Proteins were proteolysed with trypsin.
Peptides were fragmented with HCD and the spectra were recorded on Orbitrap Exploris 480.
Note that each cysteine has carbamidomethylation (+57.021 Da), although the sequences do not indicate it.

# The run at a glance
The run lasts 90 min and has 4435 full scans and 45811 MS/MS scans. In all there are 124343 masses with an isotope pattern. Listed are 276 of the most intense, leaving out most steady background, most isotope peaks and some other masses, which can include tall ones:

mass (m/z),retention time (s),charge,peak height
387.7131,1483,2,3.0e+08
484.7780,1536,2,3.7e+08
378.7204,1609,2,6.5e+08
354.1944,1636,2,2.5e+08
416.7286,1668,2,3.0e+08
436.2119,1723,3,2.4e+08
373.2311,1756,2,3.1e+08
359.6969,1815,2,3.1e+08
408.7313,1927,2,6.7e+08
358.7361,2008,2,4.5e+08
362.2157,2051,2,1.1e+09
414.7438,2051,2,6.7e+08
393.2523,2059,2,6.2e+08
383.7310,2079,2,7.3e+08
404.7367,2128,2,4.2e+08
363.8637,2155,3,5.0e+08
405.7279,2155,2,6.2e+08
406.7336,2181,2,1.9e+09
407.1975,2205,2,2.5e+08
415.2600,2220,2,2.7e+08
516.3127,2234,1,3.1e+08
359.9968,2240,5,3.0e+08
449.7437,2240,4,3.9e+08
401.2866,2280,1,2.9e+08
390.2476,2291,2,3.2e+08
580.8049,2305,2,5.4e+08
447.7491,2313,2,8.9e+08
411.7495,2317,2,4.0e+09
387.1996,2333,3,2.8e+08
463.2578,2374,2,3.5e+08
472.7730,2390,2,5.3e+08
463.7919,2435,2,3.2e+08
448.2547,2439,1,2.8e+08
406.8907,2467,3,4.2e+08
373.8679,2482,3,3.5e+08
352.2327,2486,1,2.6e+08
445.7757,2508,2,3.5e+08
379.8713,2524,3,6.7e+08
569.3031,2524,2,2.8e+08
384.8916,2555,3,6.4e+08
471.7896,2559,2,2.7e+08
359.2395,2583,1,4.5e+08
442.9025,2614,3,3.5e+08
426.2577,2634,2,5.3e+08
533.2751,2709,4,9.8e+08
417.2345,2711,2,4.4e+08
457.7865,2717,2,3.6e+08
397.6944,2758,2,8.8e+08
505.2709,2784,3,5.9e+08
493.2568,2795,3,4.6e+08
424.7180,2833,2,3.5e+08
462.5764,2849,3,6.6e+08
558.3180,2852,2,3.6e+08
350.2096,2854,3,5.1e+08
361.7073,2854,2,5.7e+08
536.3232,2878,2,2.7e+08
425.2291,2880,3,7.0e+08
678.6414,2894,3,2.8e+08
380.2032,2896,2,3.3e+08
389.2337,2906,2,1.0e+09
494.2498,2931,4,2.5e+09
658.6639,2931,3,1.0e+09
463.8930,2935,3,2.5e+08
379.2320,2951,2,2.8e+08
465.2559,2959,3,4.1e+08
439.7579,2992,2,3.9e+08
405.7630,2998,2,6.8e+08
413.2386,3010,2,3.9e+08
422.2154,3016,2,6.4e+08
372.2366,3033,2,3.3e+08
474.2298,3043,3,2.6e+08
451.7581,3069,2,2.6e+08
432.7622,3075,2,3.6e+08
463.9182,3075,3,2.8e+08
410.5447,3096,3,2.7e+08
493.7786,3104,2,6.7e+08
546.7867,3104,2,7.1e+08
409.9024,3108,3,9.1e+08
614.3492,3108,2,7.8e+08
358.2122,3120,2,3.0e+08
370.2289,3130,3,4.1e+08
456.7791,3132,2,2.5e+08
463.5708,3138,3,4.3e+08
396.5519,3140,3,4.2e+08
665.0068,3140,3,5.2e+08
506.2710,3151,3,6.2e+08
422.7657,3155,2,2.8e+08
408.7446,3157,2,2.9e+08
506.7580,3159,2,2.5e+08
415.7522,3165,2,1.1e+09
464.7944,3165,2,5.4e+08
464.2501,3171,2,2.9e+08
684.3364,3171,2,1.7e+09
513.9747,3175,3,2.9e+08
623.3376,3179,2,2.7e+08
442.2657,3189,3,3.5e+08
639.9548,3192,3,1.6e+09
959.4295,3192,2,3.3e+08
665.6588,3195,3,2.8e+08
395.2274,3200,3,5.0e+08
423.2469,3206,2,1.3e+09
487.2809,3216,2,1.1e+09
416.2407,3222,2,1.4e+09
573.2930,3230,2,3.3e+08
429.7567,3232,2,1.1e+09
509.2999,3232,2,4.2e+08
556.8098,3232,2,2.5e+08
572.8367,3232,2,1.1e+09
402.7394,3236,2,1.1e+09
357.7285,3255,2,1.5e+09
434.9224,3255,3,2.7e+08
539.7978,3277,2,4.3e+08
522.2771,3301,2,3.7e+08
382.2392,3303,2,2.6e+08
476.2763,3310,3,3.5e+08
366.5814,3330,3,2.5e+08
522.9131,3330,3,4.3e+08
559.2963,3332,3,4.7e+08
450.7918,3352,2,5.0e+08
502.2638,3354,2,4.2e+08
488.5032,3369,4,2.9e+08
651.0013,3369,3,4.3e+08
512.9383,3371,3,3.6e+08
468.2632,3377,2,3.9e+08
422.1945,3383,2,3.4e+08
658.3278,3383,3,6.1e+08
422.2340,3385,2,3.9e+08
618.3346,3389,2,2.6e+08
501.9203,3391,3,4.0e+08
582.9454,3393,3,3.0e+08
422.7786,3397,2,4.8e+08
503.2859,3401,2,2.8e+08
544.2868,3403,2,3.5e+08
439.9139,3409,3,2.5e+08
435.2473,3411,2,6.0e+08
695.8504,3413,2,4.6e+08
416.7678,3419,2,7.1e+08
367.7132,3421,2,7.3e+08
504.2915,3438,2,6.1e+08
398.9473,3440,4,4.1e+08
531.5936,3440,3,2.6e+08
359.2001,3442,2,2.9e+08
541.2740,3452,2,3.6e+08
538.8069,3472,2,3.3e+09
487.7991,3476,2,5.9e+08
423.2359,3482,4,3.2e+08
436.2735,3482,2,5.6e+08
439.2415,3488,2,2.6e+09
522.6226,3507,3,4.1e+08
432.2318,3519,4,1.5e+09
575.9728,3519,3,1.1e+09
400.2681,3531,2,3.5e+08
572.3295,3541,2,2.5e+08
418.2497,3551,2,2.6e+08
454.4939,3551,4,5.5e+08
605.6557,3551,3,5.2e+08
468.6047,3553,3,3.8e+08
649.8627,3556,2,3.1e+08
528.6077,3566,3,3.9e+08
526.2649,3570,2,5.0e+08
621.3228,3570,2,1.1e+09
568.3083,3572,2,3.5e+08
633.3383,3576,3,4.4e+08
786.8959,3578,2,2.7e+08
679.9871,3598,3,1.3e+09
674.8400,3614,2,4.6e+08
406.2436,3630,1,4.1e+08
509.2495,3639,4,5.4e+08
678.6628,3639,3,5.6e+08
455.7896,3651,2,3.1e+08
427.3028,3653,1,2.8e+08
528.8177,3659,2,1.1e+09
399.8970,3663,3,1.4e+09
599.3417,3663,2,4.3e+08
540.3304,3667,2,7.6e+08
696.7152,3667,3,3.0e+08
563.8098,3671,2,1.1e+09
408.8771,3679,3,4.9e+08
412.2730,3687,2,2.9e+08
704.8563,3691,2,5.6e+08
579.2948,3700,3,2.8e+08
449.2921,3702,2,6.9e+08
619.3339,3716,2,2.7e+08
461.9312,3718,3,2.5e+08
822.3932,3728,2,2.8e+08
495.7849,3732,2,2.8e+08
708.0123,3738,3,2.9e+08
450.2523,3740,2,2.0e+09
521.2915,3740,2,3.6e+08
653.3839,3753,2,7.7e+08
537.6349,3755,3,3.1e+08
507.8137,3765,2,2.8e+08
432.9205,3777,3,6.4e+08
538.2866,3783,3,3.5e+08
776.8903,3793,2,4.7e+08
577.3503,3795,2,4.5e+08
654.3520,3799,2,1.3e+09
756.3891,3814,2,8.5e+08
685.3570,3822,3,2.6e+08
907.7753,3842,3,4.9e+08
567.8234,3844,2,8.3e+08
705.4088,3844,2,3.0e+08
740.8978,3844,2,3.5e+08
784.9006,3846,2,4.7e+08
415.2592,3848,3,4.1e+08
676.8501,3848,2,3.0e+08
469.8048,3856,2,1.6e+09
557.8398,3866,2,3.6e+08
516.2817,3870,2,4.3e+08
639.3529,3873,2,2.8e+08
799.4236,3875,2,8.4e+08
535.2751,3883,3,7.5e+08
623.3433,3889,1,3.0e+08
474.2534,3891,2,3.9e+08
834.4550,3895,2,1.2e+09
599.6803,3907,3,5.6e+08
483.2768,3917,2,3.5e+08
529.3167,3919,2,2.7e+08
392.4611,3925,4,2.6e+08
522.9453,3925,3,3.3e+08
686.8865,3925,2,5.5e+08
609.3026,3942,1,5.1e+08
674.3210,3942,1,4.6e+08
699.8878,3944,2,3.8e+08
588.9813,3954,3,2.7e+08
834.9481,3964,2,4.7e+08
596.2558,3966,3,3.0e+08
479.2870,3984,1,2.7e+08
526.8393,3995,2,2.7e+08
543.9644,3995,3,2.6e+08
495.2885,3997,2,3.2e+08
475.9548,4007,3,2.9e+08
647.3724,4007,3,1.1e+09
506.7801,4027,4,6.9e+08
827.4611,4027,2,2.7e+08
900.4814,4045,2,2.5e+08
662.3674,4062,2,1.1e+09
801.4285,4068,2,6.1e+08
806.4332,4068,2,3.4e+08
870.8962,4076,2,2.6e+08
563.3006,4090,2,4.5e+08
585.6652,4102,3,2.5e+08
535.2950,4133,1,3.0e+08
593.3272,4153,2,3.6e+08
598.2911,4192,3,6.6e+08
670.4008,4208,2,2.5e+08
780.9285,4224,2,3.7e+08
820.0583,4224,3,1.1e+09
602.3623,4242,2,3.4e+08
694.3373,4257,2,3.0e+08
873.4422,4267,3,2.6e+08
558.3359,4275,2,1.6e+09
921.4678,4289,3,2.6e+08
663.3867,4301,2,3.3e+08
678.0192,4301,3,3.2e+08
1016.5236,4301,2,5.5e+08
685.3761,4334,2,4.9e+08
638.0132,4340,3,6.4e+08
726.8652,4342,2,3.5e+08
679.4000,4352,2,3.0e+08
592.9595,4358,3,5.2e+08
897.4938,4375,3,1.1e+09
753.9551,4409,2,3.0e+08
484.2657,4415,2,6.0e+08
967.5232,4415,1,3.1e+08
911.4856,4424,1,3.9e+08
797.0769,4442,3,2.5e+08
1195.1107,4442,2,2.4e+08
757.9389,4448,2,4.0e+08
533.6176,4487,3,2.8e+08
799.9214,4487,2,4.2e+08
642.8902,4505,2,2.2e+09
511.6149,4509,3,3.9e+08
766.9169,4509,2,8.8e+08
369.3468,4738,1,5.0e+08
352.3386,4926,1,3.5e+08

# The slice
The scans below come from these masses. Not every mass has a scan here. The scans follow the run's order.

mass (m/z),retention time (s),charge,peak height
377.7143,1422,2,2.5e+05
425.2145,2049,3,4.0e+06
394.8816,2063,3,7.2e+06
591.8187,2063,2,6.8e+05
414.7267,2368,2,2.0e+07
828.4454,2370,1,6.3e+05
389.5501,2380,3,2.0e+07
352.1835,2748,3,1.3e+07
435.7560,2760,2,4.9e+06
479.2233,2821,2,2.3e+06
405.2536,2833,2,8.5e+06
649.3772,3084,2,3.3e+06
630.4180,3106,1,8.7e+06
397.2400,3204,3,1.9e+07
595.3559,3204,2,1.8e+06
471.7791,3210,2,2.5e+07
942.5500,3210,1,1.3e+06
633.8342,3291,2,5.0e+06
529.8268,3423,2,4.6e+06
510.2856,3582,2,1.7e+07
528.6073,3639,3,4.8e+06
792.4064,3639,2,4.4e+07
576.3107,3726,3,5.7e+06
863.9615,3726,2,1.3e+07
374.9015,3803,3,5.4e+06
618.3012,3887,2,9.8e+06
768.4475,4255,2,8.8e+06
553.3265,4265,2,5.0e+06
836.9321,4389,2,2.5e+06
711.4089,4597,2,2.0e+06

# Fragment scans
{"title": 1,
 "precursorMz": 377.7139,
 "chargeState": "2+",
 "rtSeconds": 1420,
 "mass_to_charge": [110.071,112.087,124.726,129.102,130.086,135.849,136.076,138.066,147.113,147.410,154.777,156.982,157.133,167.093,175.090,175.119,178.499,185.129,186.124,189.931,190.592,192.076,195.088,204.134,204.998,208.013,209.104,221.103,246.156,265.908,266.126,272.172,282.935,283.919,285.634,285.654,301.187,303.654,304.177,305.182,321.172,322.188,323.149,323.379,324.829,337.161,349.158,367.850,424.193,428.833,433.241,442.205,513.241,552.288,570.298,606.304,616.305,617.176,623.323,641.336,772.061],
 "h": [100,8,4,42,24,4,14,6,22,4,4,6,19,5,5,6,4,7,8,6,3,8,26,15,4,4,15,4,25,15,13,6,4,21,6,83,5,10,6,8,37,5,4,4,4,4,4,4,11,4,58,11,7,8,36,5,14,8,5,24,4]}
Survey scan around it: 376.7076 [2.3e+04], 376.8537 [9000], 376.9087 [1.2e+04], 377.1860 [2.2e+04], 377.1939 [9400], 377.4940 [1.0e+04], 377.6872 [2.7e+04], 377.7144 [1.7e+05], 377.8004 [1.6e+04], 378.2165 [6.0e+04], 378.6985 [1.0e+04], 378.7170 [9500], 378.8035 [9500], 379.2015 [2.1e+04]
Identified fragments:
- 110.07: imm(H)
- 129.10: y1-18
- 130.09: y1-17
- 147.11: y1
- 157.13: a2
- 167.09: internal HG-28
- 185.13: b2
- 186.12: y2-18
- 195.09: internal HG
- 204.13: y2
- 209.10: internal AH
- 266.13: internal AHG
- 285.65: y6(2+)
- 304.18: b3-18
- 305.18: y3
- 321.17: y7(2+)
- 322.19: b3
- 337.16: internal AHGA
- 433.24: y5
- 552.29: y6-18
- 570.30: y6
- 623.32: y7-18
- 641.34: y7
Potential peptides:
- IAHGATGK 99%

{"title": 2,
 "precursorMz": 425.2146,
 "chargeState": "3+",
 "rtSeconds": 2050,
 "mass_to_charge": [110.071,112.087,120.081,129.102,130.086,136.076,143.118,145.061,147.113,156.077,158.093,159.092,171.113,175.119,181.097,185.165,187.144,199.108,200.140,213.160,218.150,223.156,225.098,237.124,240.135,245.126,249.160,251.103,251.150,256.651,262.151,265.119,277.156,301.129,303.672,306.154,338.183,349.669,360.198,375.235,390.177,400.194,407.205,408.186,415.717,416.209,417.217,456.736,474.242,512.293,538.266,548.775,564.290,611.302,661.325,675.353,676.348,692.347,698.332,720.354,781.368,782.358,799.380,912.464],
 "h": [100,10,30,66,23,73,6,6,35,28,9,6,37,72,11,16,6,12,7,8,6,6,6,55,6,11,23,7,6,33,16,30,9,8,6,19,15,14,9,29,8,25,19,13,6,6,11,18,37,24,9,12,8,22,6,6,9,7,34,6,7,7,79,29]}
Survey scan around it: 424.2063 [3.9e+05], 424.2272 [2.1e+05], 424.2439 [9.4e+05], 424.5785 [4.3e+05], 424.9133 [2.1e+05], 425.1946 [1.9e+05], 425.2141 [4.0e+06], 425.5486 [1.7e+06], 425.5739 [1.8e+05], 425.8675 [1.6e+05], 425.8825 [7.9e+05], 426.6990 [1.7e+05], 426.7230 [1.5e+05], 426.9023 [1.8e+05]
Identified fragments:
- 110.07: imm(H)
- 112.09: imm(R-17)
- 136.08: imm(Y)
- 158.09: y1-17
- 171.11: a2
- 175.12: y1
- 181.10: b2-18
- 199.11: b2
- 225.10: internal SH
- 237.12: internal TY-28
- 249.16: internal YI-28
- 265.12: internal TY
- 277.16: internal YI
- 306.15: y5(2+)
- 349.67: y6(2+)
- 360.20: y3
- 400.19: y7(2+)
- 456.74: y8(2+)
- 474.24: y4
- 538.27: y9(2+)
- 611.30: y5
- 698.33: y6
- 781.37: y7-18
- 782.36: y7-17
- 799.38: y7
- 912.46: y8
Potential peptides:
- PTYITSHNNAR 99%

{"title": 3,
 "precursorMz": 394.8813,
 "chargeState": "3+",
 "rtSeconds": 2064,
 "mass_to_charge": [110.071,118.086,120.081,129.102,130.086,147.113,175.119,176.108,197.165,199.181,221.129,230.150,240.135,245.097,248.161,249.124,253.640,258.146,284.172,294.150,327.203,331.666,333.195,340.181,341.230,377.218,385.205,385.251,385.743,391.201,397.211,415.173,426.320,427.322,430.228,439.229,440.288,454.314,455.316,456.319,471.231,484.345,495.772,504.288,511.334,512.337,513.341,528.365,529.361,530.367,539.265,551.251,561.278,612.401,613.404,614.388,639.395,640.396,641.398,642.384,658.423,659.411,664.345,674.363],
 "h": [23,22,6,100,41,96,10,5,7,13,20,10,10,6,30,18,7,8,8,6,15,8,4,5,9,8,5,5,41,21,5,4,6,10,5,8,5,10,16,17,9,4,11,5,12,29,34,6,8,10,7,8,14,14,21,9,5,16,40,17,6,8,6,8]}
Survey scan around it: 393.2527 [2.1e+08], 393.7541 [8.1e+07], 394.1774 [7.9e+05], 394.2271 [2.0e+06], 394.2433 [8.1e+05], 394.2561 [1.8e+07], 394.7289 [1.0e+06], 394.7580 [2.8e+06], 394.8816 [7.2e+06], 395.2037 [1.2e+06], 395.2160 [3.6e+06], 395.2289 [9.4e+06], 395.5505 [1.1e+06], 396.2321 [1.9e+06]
Identified fragments:
- 110.07: imm(H)
- 129.10: y1-18
- 130.09: y1-17
- 147.11: y1
- 230.15: y2-64
- 294.15: y2
- 327.20: y3-64
- 331.67: b6-17(2+)
- 340.18: b6(2+)
- 385.21: y6(2+)
- 391.20: y3
- 397.21: b4-17
- 439.23: y8-64(2+)
- 440.29: y4-64
- 471.23: y8(2+)
- 504.29: y4
Potential peptides:
- KIGDHQLPM(ox)K 99%

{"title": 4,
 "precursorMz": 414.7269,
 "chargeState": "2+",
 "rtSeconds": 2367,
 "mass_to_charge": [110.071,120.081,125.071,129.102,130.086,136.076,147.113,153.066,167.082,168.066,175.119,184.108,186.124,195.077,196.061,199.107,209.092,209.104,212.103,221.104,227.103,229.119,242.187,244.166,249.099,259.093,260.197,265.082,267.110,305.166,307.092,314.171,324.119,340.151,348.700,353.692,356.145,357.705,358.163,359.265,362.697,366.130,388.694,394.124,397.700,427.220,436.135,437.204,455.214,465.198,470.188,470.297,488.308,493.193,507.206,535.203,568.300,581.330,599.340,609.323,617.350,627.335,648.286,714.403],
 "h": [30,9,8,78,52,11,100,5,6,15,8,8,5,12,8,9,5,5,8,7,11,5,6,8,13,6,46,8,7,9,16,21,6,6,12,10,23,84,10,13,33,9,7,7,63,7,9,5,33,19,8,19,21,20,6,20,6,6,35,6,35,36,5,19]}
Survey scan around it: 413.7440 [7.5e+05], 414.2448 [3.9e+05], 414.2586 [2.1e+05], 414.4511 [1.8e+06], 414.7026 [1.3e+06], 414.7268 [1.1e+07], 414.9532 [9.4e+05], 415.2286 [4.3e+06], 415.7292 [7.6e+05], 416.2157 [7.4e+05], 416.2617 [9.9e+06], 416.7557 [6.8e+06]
Identified fragments:
- 129.10: y1-18
- 130.09: y1-17
- 147.11: y1
- 184.11: a2
- 195.08: b2-17
- 199.11: internal PE-28
- 209.09: internal PE-18
- 212.10: b2
- 227.10: internal PE
- 229.12: internal EV
- 242.19: y2-18
- 259.09: internal EE
- 260.20: y2
- 324.12: b3-17
- 340.15: internal EEV-18
- 348.70: y6-18(2+)
- 356.15: internal PEE
- 357.71: y6(2+)
- 358.16: internal EEV
- 359.27: y3
- 455.21: internal PEEV
- 470.19: b4
- 470.30: y4-18
- 488.31: y4
- 568.30: internal PEEVI
- 599.34: y5-18
- 617.35: y5
- 714.40: y6
Potential peptides:
- NPEEVIK 99%

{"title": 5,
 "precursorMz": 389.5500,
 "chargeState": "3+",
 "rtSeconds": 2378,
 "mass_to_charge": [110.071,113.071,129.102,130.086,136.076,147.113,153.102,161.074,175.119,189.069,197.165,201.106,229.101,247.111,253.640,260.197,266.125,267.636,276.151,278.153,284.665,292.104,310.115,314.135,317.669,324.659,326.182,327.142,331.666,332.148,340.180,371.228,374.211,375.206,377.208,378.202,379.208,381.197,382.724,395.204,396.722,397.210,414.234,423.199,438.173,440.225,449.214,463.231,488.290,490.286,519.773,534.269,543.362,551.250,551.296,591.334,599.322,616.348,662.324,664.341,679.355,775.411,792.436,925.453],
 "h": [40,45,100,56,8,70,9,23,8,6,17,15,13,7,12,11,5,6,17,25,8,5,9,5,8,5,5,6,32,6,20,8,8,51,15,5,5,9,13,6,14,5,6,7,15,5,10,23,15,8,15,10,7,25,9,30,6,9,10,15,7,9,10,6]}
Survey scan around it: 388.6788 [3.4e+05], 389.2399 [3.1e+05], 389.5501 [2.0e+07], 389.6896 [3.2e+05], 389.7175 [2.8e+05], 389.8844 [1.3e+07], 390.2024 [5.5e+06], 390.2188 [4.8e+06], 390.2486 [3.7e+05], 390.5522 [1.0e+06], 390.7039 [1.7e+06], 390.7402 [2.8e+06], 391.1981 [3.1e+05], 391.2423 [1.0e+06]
Against scan 3, the neutral mass is about 15.99 Da lighter. Shared peaks include that scan's b6(2+) and y1. Shifted by that mass, divided by the ion's charge: that scan's y2 to 278.15, y3 to 375.21, y4 to 488.29, y6(2+) to 377.21, y8(2+) to 463.23.
Identified fragments:
- 110.07: imm(H)
- 129.10: y1-18
- 130.09: y1-17
- 147.11: y1
- 201.11: internal PM-28
- 229.10: internal PM
- 266.13: internal HQ
- 267.64: b5-17(2+)
- 276.15: b5(2+)
- 278.15: y2
- 310.12: internal GDH
- 331.67: b6-17(2+)
- 340.18: b6(2+)
- 375.21: y3
- 377.21: y6(2+)
- 379.21: internal HQL
- 396.72: b7(2+)
- 397.21: b4-17
- 414.23: b4
- 423.20: internal IGDH
- 438.17: internal GDHQ
- 463.23: y8(2+)
- 488.29: y4
- 519.77: y9(2+)
- 534.27: b5-17
- 551.30: b5
- 599.32: y5-17
- 616.35: y5
- 662.32: b6-17
- 679.36: b6
- 775.41: b7-17
- 792.44: b7
- 925.45: y8
Potential peptides:
- KIGDHQLPMK 99%

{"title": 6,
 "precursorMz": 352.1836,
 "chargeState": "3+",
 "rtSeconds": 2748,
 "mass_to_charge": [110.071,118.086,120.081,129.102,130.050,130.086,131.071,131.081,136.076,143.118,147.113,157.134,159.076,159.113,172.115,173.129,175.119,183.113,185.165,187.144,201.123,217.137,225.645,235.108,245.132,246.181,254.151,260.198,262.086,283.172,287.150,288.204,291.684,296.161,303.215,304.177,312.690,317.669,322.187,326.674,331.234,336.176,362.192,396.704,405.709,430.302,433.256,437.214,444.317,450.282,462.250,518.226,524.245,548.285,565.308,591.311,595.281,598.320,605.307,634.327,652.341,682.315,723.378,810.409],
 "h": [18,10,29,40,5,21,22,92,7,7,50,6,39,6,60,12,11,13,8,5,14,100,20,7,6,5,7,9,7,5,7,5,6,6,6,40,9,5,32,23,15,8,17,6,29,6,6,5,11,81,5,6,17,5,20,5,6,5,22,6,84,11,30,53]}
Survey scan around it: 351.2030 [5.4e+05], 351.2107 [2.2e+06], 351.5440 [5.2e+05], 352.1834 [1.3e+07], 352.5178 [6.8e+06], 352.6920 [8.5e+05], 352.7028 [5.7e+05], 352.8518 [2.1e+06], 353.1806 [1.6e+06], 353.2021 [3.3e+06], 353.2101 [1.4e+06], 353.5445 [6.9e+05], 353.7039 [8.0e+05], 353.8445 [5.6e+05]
Identified fragments:
- 120.08: imm(F)
- 129.10: y1-18
- 130.09: y1-17
- 131.08: internal SA-28
- 147.11: y1
- 159.08: internal SA
- 173.13: internal IS-28
- 183.11: internal IS-18
- 201.12: internal IS
- 217.14: a2
- 225.65: y3(2+)
- 245.13: b2
- 303.22: y2
- 304.18: internal FR
- 317.67: y5-18(2+)
- 326.67: y5(2+)
- 362.19: y6(2+)
- 396.70: y7-18(2+)
- 405.71: y7(2+)
- 433.26: y3-17
- 450.28: y3
- 462.25: y8(2+)
- 548.29: y4-17
- 565.31: y4
- 634.33: y5-18
- 652.34: y5
- 723.38: y6
- 810.41: y7
Potential peptides:
- MISASDFRK 99%

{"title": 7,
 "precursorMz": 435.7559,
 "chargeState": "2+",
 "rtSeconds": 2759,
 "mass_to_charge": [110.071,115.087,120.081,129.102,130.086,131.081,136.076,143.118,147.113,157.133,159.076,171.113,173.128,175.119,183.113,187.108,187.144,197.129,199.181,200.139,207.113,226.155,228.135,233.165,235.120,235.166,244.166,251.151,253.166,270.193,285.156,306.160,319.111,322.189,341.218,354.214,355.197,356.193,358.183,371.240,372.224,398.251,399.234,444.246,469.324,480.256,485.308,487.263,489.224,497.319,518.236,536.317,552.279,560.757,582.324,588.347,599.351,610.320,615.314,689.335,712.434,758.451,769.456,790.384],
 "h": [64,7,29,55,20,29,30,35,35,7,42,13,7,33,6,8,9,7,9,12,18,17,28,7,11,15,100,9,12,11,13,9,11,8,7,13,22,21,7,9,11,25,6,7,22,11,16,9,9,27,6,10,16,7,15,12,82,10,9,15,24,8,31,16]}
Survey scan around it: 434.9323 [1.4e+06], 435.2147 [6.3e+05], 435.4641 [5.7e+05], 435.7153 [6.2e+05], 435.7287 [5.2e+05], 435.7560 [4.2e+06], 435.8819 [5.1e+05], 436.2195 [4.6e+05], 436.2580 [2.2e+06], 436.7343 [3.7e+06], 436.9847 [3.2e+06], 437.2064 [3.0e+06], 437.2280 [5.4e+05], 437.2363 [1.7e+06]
Identified fragments:
- 129.10: y1-18
- 130.09: y1-17
- 131.08: a2
- 147.11: y1
- 159.08: b2
- 226.16: y2-18
- 244.17: y2
- 285.16: internal GIN
- 341.22: internal INL
- 354.21: y3-18
- 355.20: y3-17
- 356.19: internal NLQ
- 372.22: y3
- 485.31: y4
- 582.32: y5-17
- 599.35: y5
- 610.32: b6-17
- 712.43: y6
- 769.46: y7
Potential peptides:
- TGINLQPK 99%
Probable second peptide in the scan: LRQVIDTQTHTFRE (4+), giving b2 270.19, b3 398.25, b4 497.32, y4 552.28, y5 689.34, y6 790.38

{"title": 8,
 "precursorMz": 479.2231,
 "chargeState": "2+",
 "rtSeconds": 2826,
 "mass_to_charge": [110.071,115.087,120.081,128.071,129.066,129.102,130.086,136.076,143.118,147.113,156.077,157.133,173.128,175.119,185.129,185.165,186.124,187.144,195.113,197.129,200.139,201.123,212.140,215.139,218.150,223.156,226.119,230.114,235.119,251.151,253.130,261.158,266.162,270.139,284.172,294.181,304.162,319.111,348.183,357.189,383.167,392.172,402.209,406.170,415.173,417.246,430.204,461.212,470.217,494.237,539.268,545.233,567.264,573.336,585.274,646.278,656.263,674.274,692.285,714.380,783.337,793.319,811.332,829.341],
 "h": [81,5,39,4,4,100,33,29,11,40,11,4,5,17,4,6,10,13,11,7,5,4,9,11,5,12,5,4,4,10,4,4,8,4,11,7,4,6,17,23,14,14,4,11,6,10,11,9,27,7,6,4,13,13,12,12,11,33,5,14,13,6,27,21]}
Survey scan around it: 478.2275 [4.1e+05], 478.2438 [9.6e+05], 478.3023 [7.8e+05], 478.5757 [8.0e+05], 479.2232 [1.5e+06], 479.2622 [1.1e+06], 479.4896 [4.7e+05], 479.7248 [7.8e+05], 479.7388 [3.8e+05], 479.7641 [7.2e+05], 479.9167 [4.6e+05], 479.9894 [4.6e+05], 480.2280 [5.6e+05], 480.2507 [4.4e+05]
Identified fragments:
- 110.07: imm(H)
- 129.10: y1-18
- 130.09: y1-17
- 147.11: y1
- 266.16: y2-18
- 284.17: y2
- 348.18: y6-18(2+)
- 357.19: y6(2+)
- 406.17: b7(2+)
- 430.20: internal SRGE
- 470.22: precursor-18(2+)
- 545.23: b5
- 646.28: a6
- 656.26: b6-18
- 674.27: b6
- 783.34: a7
- 793.32: b7-18
- 811.33: b7
Potential peptides:
- EDSRGEHK 85%
- EDRSGEHK 5%
The peaks leave doubt about the order of one residue pair.

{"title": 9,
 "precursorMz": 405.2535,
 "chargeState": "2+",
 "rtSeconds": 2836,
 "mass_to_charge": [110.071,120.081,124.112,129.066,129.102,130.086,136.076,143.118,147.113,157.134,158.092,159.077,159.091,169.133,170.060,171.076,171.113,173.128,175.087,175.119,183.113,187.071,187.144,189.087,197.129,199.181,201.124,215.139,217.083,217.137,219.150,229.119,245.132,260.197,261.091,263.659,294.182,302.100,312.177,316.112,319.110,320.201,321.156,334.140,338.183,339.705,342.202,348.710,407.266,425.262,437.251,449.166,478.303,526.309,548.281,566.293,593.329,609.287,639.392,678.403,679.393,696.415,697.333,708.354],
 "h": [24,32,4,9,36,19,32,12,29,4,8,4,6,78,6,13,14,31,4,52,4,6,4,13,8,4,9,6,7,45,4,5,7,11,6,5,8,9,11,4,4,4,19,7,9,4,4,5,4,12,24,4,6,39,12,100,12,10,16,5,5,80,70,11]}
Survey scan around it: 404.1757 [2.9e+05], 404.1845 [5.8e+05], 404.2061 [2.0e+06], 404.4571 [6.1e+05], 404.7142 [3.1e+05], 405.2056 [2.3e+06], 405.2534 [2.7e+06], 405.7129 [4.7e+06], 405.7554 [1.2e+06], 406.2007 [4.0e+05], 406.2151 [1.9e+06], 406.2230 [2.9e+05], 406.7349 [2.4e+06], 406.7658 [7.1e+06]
Identified fragments:
- 110.07: imm(H)
- 143.12: a2
- 158.09: y1-17
- 171.11: b2
- 175.12: y1
- 263.66: y4(2+)
- 312.18: y2
- 320.20: y5(2+)
- 339.71: y6-18(2+)
- 348.71: y6(2+)
- 425.26: y3
- 526.31: y4
- 639.39: y5
- 678.40: y6-18
- 679.39: y6-17
- 696.42: y6
Potential peptides:
- IGLTLHR 99%

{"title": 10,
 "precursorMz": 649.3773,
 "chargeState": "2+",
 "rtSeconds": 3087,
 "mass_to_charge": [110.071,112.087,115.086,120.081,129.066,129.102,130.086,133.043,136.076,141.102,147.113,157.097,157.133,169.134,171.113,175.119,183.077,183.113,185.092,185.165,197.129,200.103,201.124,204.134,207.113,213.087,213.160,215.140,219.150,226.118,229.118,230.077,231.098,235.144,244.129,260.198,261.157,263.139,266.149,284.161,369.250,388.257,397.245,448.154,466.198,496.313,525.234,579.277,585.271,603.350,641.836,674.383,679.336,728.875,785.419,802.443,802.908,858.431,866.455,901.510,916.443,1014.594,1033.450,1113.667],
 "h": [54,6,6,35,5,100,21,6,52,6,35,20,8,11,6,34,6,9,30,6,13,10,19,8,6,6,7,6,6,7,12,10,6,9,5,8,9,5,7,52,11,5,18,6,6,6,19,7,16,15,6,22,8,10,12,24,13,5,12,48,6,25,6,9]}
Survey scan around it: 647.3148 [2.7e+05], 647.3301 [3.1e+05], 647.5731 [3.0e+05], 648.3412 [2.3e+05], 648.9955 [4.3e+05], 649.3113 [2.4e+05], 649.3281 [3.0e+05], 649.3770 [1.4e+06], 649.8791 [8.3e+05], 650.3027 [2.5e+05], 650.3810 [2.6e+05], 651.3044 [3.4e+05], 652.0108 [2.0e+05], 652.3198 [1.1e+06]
Identified fragments:
- 129.10: y1-18
- 130.09: y1-17
- 147.11: y1
- 157.10: a2
- 185.09: b2
- 260.20: y2
- 266.15: b3-18
- 284.16: b3
- 369.25: a4
- 388.26: y4
- 397.25: b4
- 496.31: b5
- 603.35: y6
- 674.38: y7
- 785.42: y8-17
- 802.44: y8
- 901.51: y9
- 1014.59: y10
- 1113.67: y11
Potential peptides:
- SPVIVQASQGAIK 99%

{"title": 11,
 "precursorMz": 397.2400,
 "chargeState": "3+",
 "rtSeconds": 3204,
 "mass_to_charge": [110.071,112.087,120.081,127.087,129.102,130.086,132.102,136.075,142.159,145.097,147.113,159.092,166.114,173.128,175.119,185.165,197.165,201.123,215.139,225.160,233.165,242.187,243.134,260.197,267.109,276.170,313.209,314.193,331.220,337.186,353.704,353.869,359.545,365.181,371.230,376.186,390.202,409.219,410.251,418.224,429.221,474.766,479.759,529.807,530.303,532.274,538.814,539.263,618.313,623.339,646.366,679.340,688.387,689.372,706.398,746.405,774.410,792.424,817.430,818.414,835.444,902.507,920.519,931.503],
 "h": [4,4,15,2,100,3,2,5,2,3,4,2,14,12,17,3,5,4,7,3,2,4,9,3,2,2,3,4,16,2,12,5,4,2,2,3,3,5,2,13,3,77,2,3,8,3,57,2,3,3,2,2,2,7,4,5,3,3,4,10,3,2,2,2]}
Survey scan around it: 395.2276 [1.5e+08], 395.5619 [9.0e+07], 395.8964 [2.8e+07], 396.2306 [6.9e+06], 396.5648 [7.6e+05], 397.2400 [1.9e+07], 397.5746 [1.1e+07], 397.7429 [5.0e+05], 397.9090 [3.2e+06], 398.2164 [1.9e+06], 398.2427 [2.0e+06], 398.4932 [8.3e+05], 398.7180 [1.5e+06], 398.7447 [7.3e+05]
Identified fragments:
- 112.09: imm(R-17)
- 120.08: imm(F)
- 166.11: y2(2+)
- 175.12: y1
- 215.14: internal IE-28
- 225.16: b2-17
- 242.19: b2
- 243.13: internal IE
- 313.21: y2-18
- 314.19: y2-17
- 331.22: y2
- 353.70: y5(2+)
- 359.55: y8(3+)
- 371.23: internal KIE
- 376.19: internal FLD
- 390.20: internal IEF
- 409.22: y6-18(2+)
- 418.22: y6(2+)
- 429.22: y3-17
- 474.77: y7(2+)
- 529.81: y8-18(2+)
- 530.30: y8-17(2+)
- 538.81: y8(2+)
- 688.39: y5-18
- 689.37: y5-17
- 706.40: y5
- 817.43: y6-18
- 818.41: y6-17
- 835.44: y6
- 931.50: y7-17
Potential peptides:
- IKIEFLDRR 99%

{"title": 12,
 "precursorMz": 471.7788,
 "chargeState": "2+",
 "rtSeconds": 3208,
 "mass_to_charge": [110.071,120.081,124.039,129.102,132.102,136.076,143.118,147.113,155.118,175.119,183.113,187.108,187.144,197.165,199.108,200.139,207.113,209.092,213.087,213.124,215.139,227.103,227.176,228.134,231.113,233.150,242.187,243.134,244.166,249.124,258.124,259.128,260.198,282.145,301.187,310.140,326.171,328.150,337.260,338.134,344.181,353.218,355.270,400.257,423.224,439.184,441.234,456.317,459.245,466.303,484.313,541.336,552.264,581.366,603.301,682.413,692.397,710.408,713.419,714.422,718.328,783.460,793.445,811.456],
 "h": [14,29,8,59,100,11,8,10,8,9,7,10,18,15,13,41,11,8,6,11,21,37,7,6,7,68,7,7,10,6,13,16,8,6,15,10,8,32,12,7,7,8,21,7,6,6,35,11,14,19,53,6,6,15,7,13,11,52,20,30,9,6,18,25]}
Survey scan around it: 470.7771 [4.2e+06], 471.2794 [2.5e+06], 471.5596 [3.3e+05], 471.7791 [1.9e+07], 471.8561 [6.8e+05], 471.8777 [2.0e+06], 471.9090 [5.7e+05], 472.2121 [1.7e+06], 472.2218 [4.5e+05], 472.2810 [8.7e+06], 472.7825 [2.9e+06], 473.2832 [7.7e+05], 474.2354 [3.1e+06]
Identified fragments:
- 132.10: y1
- 199.11: internal EP-28
- 209.09: internal EP-18
- 215.14: y2-18
- 227.10: internal EP
- 227.18: internal LI
- 233.15: y2
- 242.19: b2
- 243.13: internal IE
- 310.14: internal PET-18
- 328.15: internal PET
- 337.26: b3-18
- 344.18: y3-18
- 355.27: b3
- 441.23: y4-18
- 456.32: a4
- 459.25: y4
- 466.30: b4-18
- 484.31: b4
- 581.37: b5
- 682.41: a6
- 692.40: b6-18
- 710.41: b6
- 783.46: a7
- 793.45: b7-18
- 811.46: b7
Potential peptides:
- KLIEPETI 99%

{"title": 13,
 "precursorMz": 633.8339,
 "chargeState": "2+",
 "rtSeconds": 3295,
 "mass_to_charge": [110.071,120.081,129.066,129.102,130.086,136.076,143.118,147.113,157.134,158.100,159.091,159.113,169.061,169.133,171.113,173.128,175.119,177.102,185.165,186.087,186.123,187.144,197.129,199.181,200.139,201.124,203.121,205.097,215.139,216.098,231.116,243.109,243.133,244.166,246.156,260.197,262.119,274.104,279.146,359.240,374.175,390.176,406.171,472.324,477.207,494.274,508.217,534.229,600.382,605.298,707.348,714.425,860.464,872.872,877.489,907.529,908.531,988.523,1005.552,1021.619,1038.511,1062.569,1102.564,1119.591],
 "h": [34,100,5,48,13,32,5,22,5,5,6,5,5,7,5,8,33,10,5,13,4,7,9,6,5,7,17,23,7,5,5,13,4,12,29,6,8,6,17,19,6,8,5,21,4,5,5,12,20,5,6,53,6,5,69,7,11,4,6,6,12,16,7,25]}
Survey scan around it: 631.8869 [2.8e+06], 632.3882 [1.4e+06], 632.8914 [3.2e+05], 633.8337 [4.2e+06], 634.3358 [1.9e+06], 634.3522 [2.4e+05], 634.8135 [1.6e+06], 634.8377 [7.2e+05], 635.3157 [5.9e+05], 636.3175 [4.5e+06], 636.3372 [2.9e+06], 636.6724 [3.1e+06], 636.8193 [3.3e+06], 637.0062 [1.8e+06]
Identified fragments:
- 120.08: imm(F)
- 136.08: imm(Y)
- 175.12: y1
- 177.10: a2
- 186.09: internal GQ
- 205.10: b2
- 243.11: internal NQ
- 246.16: y2
- 262.12: b3
- 359.24: y3
- 390.18: b4
- 406.17: internal QYN
- 472.32: y4
- 534.23: internal QYNQ
- 600.38: y5
- 714.43: y6
- 860.46: y7-17
- 877.49: y7
- 988.52: y8-17
- 1005.55: y8
- 1062.57: y9
- 1102.56: y10-17
- 1119.59: y10
Potential peptides:
- FGGQYNQLIAR 99%

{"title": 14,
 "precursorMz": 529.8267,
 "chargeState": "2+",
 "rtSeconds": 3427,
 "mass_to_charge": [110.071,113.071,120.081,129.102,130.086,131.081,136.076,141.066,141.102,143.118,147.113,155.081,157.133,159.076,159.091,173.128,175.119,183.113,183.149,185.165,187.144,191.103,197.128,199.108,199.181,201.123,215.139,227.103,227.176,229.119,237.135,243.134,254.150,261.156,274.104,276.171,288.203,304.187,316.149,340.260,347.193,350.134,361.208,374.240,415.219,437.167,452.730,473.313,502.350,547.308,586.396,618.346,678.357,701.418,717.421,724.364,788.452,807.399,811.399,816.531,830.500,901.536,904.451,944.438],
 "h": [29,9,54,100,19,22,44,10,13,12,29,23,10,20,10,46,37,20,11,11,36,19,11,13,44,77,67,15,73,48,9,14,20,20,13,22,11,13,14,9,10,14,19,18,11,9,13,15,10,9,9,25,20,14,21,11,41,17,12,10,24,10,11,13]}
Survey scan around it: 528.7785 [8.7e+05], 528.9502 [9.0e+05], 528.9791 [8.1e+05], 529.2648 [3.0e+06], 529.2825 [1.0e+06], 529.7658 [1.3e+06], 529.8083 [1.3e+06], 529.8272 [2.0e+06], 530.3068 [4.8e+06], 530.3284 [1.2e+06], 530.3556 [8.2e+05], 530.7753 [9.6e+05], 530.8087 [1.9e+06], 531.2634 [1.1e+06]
Identified fragments:
- 129.10: y1-18
- 130.09: y1-17
- 147.11: y1
- 215.14: a2
- 243.13: b2
- 816.53: y8
Potential peptides:
- LEAALITVTK 60%
- other 40%
Probable second peptide in the scan: GVPELDFQR (2+), giving y1 175.12, b3 254.15, y5 678.36, y6 807.40, y7 904.45

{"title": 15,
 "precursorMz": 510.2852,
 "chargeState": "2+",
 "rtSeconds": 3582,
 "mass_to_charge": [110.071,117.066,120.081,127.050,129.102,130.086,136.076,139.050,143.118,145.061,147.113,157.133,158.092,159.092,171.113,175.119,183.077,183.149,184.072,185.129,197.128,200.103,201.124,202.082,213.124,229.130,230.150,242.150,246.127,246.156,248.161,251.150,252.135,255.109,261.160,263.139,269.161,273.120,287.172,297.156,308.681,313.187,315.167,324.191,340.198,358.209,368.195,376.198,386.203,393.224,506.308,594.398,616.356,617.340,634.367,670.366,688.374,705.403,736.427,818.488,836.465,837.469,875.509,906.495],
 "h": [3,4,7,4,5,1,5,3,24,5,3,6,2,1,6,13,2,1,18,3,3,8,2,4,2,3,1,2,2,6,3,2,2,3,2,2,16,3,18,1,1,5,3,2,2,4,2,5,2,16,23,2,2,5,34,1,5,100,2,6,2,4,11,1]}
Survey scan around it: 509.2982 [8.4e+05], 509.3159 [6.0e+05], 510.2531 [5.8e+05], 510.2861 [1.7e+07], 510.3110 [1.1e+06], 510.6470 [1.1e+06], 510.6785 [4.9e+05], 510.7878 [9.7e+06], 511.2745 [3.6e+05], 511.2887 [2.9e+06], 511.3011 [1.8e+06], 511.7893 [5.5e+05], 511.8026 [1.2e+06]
Identified fragments:
- 117.07: a2
- 120.08: imm(F)
- 127.05: b2-18
- 143.12: internal GI-28
- 145.06: b2
- 157.13: internal IA-28
- 158.09: y1-17
- 171.11: internal GI
- 175.12: y1
- 184.07: b3-18
- 185.13: internal IA
- 200.10: internal AQ
- 202.08: b3
- 229.13: y2-17
- 242.15: internal QI
- 246.16: y2
- 261.16: internal IF
- 287.17: a4
- 297.16: b4-18
- 313.19: internal IAQ
- 315.17: b4
- 358.21: a5
- 368.20: b5-18
- 376.20: y3-17
- 386.20: b5
- 393.22: y3
- 506.31: y4
- 617.34: y5-17
- 634.37: y5
- 688.37: y6-17
- 705.40: y6
- 818.49: y7
- 875.51: y8
Potential peptides:
- GSGIAQIFAR 99%

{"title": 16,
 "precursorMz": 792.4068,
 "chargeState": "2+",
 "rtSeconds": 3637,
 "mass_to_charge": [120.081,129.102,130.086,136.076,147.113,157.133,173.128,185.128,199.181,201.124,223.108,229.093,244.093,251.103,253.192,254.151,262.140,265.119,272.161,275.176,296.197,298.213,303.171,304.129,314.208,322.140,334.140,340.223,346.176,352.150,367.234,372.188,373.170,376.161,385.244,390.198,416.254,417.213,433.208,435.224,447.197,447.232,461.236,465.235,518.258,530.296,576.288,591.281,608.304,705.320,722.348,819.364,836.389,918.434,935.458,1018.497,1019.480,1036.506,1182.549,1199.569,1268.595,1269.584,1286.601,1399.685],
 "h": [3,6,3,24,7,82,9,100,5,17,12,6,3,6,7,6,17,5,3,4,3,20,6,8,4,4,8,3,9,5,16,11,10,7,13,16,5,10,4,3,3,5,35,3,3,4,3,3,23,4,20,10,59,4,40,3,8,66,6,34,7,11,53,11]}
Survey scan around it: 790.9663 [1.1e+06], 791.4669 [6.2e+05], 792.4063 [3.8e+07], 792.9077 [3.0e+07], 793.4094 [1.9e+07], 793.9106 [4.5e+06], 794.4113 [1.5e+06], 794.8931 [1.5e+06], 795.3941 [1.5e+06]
Identified fragments:
- 120.08: imm(F)
- 129.10: y1-18
- 130.09: y1-17
- 136.08: imm(Y)
- 147.11: y1
- 157.13: a2
- 173.13: internal LS-28
- 185.13: b2
- 201.12: internal LS
- 223.11: internal SY-28
- 229.09: internal NN
- 244.09: internal QD
- 251.10: internal SY
- 262.14: y2
- 265.12: internal YT
- 296.20: internal LLS-18
- 298.21: b3
- 314.21: internal LLS
- 334.14: internal SYT-18
- 352.15: internal SYT
- 367.23: b4-18
- 372.19: y3-18
- 373.17: y3-17
- 376.16: internal NNF
- 385.24: b4
- 390.20: y3
- 447.20: internal NNFA
- 461.24: y4
- 465.24: internal LSYT
- 530.30: b5-18
- 591.28: y5-17
- 608.30: y5
- 705.32: y6-17
- 722.35: y6
- 819.36: y7-17
- 836.39: y7
- 918.43: y8-17
- 935.46: y8
- 1018.50: y9-18
- 1019.48: y9-17
- 1036.51: y9
- 1182.55: y10-17
- 1199.57: y10
- 1268.60: y11-18
- 1269.58: y11-17
- 1286.60: y11
- 1399.69: y12
Potential peptides:
- ALLSYTVNNFAQDK 99%

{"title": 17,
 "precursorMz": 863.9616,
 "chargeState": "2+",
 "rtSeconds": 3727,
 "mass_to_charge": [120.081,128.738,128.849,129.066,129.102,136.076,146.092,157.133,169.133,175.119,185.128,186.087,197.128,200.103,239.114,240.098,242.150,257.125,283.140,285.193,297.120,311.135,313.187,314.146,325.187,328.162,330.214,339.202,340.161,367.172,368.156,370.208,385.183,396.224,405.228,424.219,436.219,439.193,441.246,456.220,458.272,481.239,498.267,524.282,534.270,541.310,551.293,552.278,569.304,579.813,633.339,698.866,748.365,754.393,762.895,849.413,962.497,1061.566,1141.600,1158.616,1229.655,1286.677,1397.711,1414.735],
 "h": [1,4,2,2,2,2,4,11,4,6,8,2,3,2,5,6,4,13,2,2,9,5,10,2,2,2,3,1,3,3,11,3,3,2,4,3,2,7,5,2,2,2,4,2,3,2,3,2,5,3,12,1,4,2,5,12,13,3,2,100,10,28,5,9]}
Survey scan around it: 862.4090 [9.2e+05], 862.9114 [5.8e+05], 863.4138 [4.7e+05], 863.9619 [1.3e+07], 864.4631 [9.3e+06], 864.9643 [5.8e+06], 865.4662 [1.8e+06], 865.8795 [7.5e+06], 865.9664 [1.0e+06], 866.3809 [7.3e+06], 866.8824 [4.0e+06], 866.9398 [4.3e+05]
Identified fragments:
- 129.07: internal GA
- 157.13: a2
- 169.13: internal PV-28
- 175.12: y1
- 185.13: b2
- 186.09: internal QG
- 197.13: internal PV
- 242.15: internal LQ
- 257.13: internal QQ
- 285.19: a3
- 313.19: b3
- 314.15: internal QQG
- 325.19: internal GAPV
- 370.21: internal LQQ
- 385.18: internal QQGA
- 405.23: y3
- 424.22: b4-17
- 441.25: b4
- 481.24: b5-17
- 498.27: b5
- 534.27: y4
- 541.31: a6
- 551.29: b6-18
- 552.28: b6-17
- 569.30: b6
- 579.81: y10(2+)
- 633.34: y5
- 698.87: y13-18(2+)
- 748.37: y6
- 762.90: y14-18(2+)
- 849.41: y7
- 962.50: y8
- 1061.57: y9
- 1141.60: y10-17
- 1158.62: y10
- 1229.66: y11
- 1286.68: y12
- 1397.71: y13-17
- 1414.74: y13
Potential peptides:
- ALQQGAPVITDVEMVR 99%

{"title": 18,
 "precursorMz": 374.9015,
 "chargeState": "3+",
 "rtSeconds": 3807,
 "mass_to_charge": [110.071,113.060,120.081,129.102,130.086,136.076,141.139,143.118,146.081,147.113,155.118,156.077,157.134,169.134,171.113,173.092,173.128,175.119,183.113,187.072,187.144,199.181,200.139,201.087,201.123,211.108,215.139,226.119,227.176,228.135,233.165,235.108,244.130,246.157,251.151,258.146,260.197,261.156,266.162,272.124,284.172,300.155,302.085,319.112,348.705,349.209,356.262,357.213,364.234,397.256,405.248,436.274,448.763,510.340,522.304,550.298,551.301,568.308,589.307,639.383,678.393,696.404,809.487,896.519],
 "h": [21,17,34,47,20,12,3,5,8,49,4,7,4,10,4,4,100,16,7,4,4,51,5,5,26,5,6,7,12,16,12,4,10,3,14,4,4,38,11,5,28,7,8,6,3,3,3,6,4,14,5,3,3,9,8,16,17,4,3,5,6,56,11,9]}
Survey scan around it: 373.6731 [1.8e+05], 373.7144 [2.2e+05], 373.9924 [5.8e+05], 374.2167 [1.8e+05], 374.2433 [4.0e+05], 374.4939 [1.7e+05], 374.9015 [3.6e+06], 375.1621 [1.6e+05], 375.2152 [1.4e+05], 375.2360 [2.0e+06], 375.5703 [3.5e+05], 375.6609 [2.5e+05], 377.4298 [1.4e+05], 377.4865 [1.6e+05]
Identified fragments:
- 110.07: imm(H)
- 129.10: y1-18
- 130.09: y1-17
- 147.11: y1
- 199.18: a2
- 227.18: b2
- 258.15: internal SLG
- 266.16: y2-18
- 284.17: y2
- 300.16: internal LGE
- 348.71: y6(2+)
- 364.23: internal ILH
- 397.26: y3
- 405.25: y7(2+)
- 448.76: y8(2+)
- 510.34: y4
- 639.38: y5
- 678.39: y6-18
- 696.40: y6
- 809.49: y7
- 896.52: y8
Potential peptides:
- LLSLGEILHK 99%

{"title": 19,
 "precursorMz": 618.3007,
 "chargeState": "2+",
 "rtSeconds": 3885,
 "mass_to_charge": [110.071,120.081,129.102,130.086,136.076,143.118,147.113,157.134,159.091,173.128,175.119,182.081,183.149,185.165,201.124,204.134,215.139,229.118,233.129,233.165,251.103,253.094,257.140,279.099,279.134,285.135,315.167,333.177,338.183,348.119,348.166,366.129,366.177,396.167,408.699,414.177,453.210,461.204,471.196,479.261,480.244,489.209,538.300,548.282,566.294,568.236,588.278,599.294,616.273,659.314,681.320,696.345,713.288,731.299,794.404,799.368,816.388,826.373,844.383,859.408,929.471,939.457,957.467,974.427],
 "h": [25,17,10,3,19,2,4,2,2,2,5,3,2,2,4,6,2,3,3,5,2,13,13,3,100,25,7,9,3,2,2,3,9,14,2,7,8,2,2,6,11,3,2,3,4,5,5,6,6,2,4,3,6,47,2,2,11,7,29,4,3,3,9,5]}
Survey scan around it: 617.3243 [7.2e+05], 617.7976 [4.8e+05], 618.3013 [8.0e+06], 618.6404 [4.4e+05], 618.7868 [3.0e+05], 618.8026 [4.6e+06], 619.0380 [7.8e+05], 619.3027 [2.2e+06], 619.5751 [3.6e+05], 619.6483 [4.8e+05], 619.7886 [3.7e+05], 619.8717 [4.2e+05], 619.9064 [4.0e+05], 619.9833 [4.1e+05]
Identified fragments:
- 110.07: imm(H)
- 136.08: imm(Y)
- 173.13: internal SI-28
- 182.08: y1
- 201.12: internal SI
- 229.12: internal DI
- 251.10: a2
- 253.09: internal HD
- 279.10: b2
- 279.13: y2
- 338.18: internal SIH
- 348.12: b3-18
- 366.13: b3
- 366.18: internal IHD
- 453.21: internal DSIH
- 461.20: b4-18
- 479.26: y8(2+)
- 588.28: a5
- 616.27: b5
- 713.29: b6-18
- 731.30: b6
- 816.39: a7
- 826.37: b7-18
- 844.38: b7
- 929.47: a8
- 939.46: b8-18
- 957.47: b8
Potential peptides:
- YDSIHDILPY 99%

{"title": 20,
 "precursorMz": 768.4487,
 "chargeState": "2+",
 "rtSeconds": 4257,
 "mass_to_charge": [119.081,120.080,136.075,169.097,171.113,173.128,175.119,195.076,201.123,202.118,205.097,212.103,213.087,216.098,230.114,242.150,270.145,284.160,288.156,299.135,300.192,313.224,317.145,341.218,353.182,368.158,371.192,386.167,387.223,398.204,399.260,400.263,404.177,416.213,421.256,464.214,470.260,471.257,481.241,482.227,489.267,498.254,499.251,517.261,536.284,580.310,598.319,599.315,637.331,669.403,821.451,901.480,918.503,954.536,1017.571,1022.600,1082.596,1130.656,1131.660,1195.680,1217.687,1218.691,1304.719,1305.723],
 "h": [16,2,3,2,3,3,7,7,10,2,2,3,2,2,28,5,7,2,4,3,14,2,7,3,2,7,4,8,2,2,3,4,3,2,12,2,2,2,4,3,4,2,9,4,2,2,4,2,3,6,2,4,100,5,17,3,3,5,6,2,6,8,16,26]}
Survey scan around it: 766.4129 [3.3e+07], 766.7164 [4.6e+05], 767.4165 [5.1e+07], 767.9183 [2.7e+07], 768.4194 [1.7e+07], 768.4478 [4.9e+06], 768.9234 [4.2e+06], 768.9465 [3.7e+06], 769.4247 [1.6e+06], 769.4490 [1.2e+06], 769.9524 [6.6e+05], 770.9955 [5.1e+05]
Identified fragments:
- 171.11: b2
- 175.12: y1
- 242.15: b3
- 313.22: a4
- 341.22: b4
- 669.40: y7
- 954.54: y10
- 1082.60: y11
- 1195.68: y12
Potential peptides:
- GLAVIQGLDPLGVGAR 90%

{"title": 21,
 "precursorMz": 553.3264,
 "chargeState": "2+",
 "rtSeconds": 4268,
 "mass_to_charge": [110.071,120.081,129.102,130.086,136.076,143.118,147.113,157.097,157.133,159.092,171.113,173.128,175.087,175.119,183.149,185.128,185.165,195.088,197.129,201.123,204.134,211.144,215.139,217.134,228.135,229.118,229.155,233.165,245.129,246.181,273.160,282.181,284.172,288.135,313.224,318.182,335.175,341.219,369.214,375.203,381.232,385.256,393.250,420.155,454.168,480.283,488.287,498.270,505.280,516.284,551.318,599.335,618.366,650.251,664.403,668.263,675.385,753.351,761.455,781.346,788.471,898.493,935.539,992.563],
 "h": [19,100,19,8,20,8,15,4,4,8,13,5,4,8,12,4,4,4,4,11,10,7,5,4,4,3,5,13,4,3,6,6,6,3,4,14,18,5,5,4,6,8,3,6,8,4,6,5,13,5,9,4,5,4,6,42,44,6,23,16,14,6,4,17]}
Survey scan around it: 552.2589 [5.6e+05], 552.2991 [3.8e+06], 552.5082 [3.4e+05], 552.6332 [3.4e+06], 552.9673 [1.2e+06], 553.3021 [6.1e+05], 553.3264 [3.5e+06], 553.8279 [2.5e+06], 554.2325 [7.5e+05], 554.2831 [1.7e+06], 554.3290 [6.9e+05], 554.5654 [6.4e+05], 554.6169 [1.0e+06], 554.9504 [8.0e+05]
Identified fragments:
- 120.08: imm(F)
- 129.10: y1-18
- 130.09: y1-17
- 143.12: a2
- 147.11: y1
- 171.11: b2
- 204.13: y2
- 228.14: internal GLG
- 318.18: b3
- 335.18: y3
- 341.22: internal IGLG
- 375.20: internal GFIG
- 488.29: b5
- 505.28: y5
- 618.37: y6
- 675.39: y7
- 788.47: y8
- 935.54: y9
- 992.56: y10
Potential peptides:
- IGFIGLGIMGK 99%

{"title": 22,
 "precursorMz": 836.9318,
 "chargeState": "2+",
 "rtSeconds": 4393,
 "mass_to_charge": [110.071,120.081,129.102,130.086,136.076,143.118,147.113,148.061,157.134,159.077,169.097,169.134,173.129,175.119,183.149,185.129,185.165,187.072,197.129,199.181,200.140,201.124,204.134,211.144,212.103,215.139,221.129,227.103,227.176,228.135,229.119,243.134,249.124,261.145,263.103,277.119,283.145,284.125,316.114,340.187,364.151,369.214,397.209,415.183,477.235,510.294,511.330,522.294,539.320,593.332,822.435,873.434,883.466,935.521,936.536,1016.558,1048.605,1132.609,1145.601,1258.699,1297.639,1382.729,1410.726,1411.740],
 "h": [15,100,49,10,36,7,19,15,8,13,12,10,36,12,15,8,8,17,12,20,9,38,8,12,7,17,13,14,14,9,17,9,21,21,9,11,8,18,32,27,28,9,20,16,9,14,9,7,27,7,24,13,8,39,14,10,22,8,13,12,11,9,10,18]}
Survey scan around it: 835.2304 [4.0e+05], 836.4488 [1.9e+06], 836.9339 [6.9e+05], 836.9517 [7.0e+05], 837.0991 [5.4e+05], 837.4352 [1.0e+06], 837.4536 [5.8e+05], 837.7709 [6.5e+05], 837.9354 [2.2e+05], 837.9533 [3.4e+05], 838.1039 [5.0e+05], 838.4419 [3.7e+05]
Identified fragments:
- 159.08: a2
- 187.07: b2
- 316.11: b3
- 415.18: b4
- 1016.56: y9
- 1145.60: y10
- 1297.64: b12
- 1382.73: a13
- 1410.73: b13
Potential peptides:
- DAEVIEAADRLNLIM 85%
- other 15%

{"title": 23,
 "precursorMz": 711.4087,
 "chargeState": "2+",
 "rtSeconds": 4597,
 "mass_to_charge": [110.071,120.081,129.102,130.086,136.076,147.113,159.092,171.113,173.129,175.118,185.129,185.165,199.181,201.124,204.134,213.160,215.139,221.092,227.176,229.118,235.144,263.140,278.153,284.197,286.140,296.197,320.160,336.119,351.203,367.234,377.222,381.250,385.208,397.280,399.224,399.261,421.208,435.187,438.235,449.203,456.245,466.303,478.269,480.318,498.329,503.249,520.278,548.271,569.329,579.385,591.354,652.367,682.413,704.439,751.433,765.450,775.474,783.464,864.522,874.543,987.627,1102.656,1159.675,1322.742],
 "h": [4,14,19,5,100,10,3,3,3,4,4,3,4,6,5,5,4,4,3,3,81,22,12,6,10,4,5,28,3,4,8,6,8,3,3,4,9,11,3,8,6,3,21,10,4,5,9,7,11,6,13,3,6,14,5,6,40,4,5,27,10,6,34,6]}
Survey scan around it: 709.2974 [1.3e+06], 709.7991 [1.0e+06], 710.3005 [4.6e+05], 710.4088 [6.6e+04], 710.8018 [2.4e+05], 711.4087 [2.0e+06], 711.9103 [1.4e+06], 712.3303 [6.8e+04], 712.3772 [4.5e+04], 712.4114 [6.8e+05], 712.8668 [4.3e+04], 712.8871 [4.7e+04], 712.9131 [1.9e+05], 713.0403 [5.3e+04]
Identified fragments:
- 129.10: y1-18
- 130.09: y1-17
- 136.08: imm(Y)
- 147.11: y1
- 171.11: internal VA
- 173.13: internal TV-28
- 185.13: internal AL
- 185.17: internal LV-28
- 199.18: internal LL-28
- 201.12: internal TV
- 213.16: internal LV
- 215.14: internal LT
- 221.09: internal YG
- 227.18: internal LL
- 229.12: internal DL
- 235.14: a2
- 263.14: b2
- 278.15: y2
- 284.20: internal LVA
- 286.14: internal GDL
- 320.16: b3
- 336.12: internal YGD
- 377.22: y3
- 385.21: internal GDLV
- 397.28: internal LVAL
- 399.22: internal DLVA
- 399.26: internal ALLT
- 435.19: b4
- 449.20: internal YGDL
- 478.27: y4
- 520.28: a5
- 548.27: b5
- 591.35: y5
- 704.44: y6
- 775.47: y7
- 874.54: y8
- 987.63: y9
- 1102.66: y10
- 1159.68: y11
- 1322.74: y12
Potential peptides:
- VYGDLVALLTVMK 99%

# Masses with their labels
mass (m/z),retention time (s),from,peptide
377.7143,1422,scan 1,IAHGATGK
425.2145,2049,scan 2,PTYITSHNNAR
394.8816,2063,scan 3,KIGDHQLPM(ox)K
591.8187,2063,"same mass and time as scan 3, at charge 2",KIGDHQLPM(ox)K
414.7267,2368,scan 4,NPEEVIK
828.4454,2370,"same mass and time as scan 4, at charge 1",NPEEVIK
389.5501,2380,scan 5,KIGDHQLPMK
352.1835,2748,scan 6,MISASDFRK
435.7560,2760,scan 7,TGINLQPK
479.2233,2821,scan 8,EDSRGEHK
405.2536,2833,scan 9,IGLTLHR
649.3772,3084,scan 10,SPVIVQASQGAIK
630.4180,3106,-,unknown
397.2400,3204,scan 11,IKIEFLDRR
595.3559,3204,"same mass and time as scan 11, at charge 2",IKIEFLDRR
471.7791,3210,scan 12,KLIEPETI
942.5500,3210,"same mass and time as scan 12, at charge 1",KLIEPETI
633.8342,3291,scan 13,FGGQYNQLIAR
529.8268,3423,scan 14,LEAALITVTK (uncertain)
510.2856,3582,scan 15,GSGIAQIFAR
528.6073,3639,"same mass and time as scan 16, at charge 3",ALLSYTVNNFAQDK
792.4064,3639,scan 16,ALLSYTVNNFAQDK
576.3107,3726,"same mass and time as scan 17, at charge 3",ALQQGAPVITDVEMVR
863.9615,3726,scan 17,ALQQGAPVITDVEMVR
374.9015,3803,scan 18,LLSLGEILHK
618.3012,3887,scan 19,YDSIHDILPY
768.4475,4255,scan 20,GLAVIQGLDPLGVGAR
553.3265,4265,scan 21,IGFIGLGIMGK
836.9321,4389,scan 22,DAEVIEAADRLNLIM
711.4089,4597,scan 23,VYGDLVALLTVMK